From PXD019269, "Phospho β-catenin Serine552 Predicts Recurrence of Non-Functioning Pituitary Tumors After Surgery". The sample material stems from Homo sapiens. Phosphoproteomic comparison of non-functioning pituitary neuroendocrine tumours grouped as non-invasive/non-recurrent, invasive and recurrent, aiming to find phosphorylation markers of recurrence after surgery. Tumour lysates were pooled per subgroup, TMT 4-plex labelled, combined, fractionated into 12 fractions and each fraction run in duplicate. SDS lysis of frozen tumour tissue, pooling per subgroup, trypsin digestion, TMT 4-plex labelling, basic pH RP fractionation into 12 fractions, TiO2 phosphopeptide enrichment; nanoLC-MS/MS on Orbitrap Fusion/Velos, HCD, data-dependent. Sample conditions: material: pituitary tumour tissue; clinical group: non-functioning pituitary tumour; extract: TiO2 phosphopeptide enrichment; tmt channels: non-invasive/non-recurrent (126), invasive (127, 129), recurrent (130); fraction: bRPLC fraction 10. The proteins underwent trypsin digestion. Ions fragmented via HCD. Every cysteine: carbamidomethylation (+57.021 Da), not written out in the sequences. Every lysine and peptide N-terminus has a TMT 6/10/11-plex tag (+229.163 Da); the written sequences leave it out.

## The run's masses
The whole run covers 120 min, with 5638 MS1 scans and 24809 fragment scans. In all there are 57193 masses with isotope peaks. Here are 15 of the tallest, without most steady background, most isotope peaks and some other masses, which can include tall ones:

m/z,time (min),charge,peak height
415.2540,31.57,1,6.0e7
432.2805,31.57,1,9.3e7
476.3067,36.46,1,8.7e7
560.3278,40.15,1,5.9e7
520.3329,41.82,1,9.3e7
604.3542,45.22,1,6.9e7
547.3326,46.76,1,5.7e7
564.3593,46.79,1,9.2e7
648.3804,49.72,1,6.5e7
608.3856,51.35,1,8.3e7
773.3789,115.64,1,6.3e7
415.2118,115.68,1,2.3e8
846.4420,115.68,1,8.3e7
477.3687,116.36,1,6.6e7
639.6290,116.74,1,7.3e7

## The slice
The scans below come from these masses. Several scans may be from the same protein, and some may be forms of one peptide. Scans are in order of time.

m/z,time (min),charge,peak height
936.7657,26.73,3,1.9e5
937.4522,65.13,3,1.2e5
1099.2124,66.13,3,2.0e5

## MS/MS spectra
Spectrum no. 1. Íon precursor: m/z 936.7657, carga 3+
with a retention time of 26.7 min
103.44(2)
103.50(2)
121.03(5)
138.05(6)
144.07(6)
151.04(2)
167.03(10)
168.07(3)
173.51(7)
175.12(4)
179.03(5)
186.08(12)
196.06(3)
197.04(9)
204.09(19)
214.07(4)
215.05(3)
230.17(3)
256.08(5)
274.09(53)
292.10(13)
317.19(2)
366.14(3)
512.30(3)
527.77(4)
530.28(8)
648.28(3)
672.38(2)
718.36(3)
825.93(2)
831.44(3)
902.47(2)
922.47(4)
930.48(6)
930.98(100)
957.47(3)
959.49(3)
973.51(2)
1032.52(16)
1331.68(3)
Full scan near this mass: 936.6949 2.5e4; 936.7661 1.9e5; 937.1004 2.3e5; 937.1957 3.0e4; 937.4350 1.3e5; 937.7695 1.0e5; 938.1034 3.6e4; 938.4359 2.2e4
Potential peptides: {"GQDSTIAASEQQVAAR + O-linked sugar of composition HexNAc1Hex1NeuAc2 (+947.323 Da) (site open)": "90%"}
Source protein: Versican core protein (VCAN, P13611)
Annotated peaks: 138.05: HexNAc fragment oxonium; 144.07: HexNAc fragment oxonium; 168.07: HexNAc-2H2O oxonium; 175.12: y1; 186.08: HexNAc-H2O oxonium; 204.09: HexNAc oxonium; 230.17: tag ion; 274.09: NeuAc-H2O oxonium; 292.10: NeuAc oxonium; 317.19: y3; 366.14: HexHexNAc oxonium; 530.28: b3; 672.38: y6; 718.36: b5; 831.44: b6; 902.47: b7; 930.98: Y0 2+; 959.49: y9; 973.51: b8; 1032.52: Y1 2+; 1331.68: y13

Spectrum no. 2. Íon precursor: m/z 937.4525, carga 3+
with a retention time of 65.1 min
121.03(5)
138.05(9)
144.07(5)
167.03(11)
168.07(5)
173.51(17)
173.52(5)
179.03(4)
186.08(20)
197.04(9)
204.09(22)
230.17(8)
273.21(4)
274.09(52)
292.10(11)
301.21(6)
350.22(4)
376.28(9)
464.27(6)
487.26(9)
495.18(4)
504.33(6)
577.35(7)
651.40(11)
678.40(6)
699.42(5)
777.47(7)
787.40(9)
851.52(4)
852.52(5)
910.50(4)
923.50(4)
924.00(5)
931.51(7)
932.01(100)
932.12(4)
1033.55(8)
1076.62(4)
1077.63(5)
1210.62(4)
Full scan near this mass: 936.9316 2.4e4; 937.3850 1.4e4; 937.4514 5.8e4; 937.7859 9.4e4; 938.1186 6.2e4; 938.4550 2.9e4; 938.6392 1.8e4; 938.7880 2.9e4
Potential peptides: {"AYLTVLADQATPTNR with O-linked sugar of composition HexNAc1Hex1NeuAc2 (+947.323 Da) (unlocalised)": "90%"}
Source protein: Neurofascin (NFASC, O94856)
Annotated peaks: 138.05: HexNAc fragment oxonium; 144.07: HexNAc fragment oxonium; 168.07: HexNAc-2H2O oxonium; 186.08: HexNAc-H2O oxonium; 204.09: HexNAc oxonium; 230.17: tag ion; 273.21: a1; 274.09: NeuAc-H2O oxonium; 292.10: NeuAc oxonium; 301.21: b1; 464.27: b2; 487.26: y4; 577.35: b3; 678.40: b4; 777.47: b5; 787.40: y7; 932.01: Y0 2+; 1033.55: Y1 2+; 1076.62: b8; 1077.63: b8 iso1

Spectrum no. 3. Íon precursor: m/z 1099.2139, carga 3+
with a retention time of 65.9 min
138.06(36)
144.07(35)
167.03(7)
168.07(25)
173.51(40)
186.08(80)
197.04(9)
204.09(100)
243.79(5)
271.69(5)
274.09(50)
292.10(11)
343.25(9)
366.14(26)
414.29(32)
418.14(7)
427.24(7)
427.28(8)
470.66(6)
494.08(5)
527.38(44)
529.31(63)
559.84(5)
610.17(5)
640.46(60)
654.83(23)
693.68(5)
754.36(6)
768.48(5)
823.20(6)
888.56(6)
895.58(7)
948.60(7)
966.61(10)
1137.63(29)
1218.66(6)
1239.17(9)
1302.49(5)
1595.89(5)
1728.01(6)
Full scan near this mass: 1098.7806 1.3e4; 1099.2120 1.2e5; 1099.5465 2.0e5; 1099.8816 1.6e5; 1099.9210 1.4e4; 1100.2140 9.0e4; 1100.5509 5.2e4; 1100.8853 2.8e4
Potential peptides: unidentified

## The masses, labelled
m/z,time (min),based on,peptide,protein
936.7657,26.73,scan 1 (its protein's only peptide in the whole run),GQDSTIAASEQQVAAR + O-linked sugar of composition HexNAc1Hex1NeuAc2 (+947.323 Da) (site open),VCAN (rests on one peptide)
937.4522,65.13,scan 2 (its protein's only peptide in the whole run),AYLTVLADQATPTNR + O-linked sugar of composition HexNAc1Hex1NeuAc2 (+947.323 Da) (site open),NFASC (rests on one peptide)
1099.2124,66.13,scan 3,not assigned,-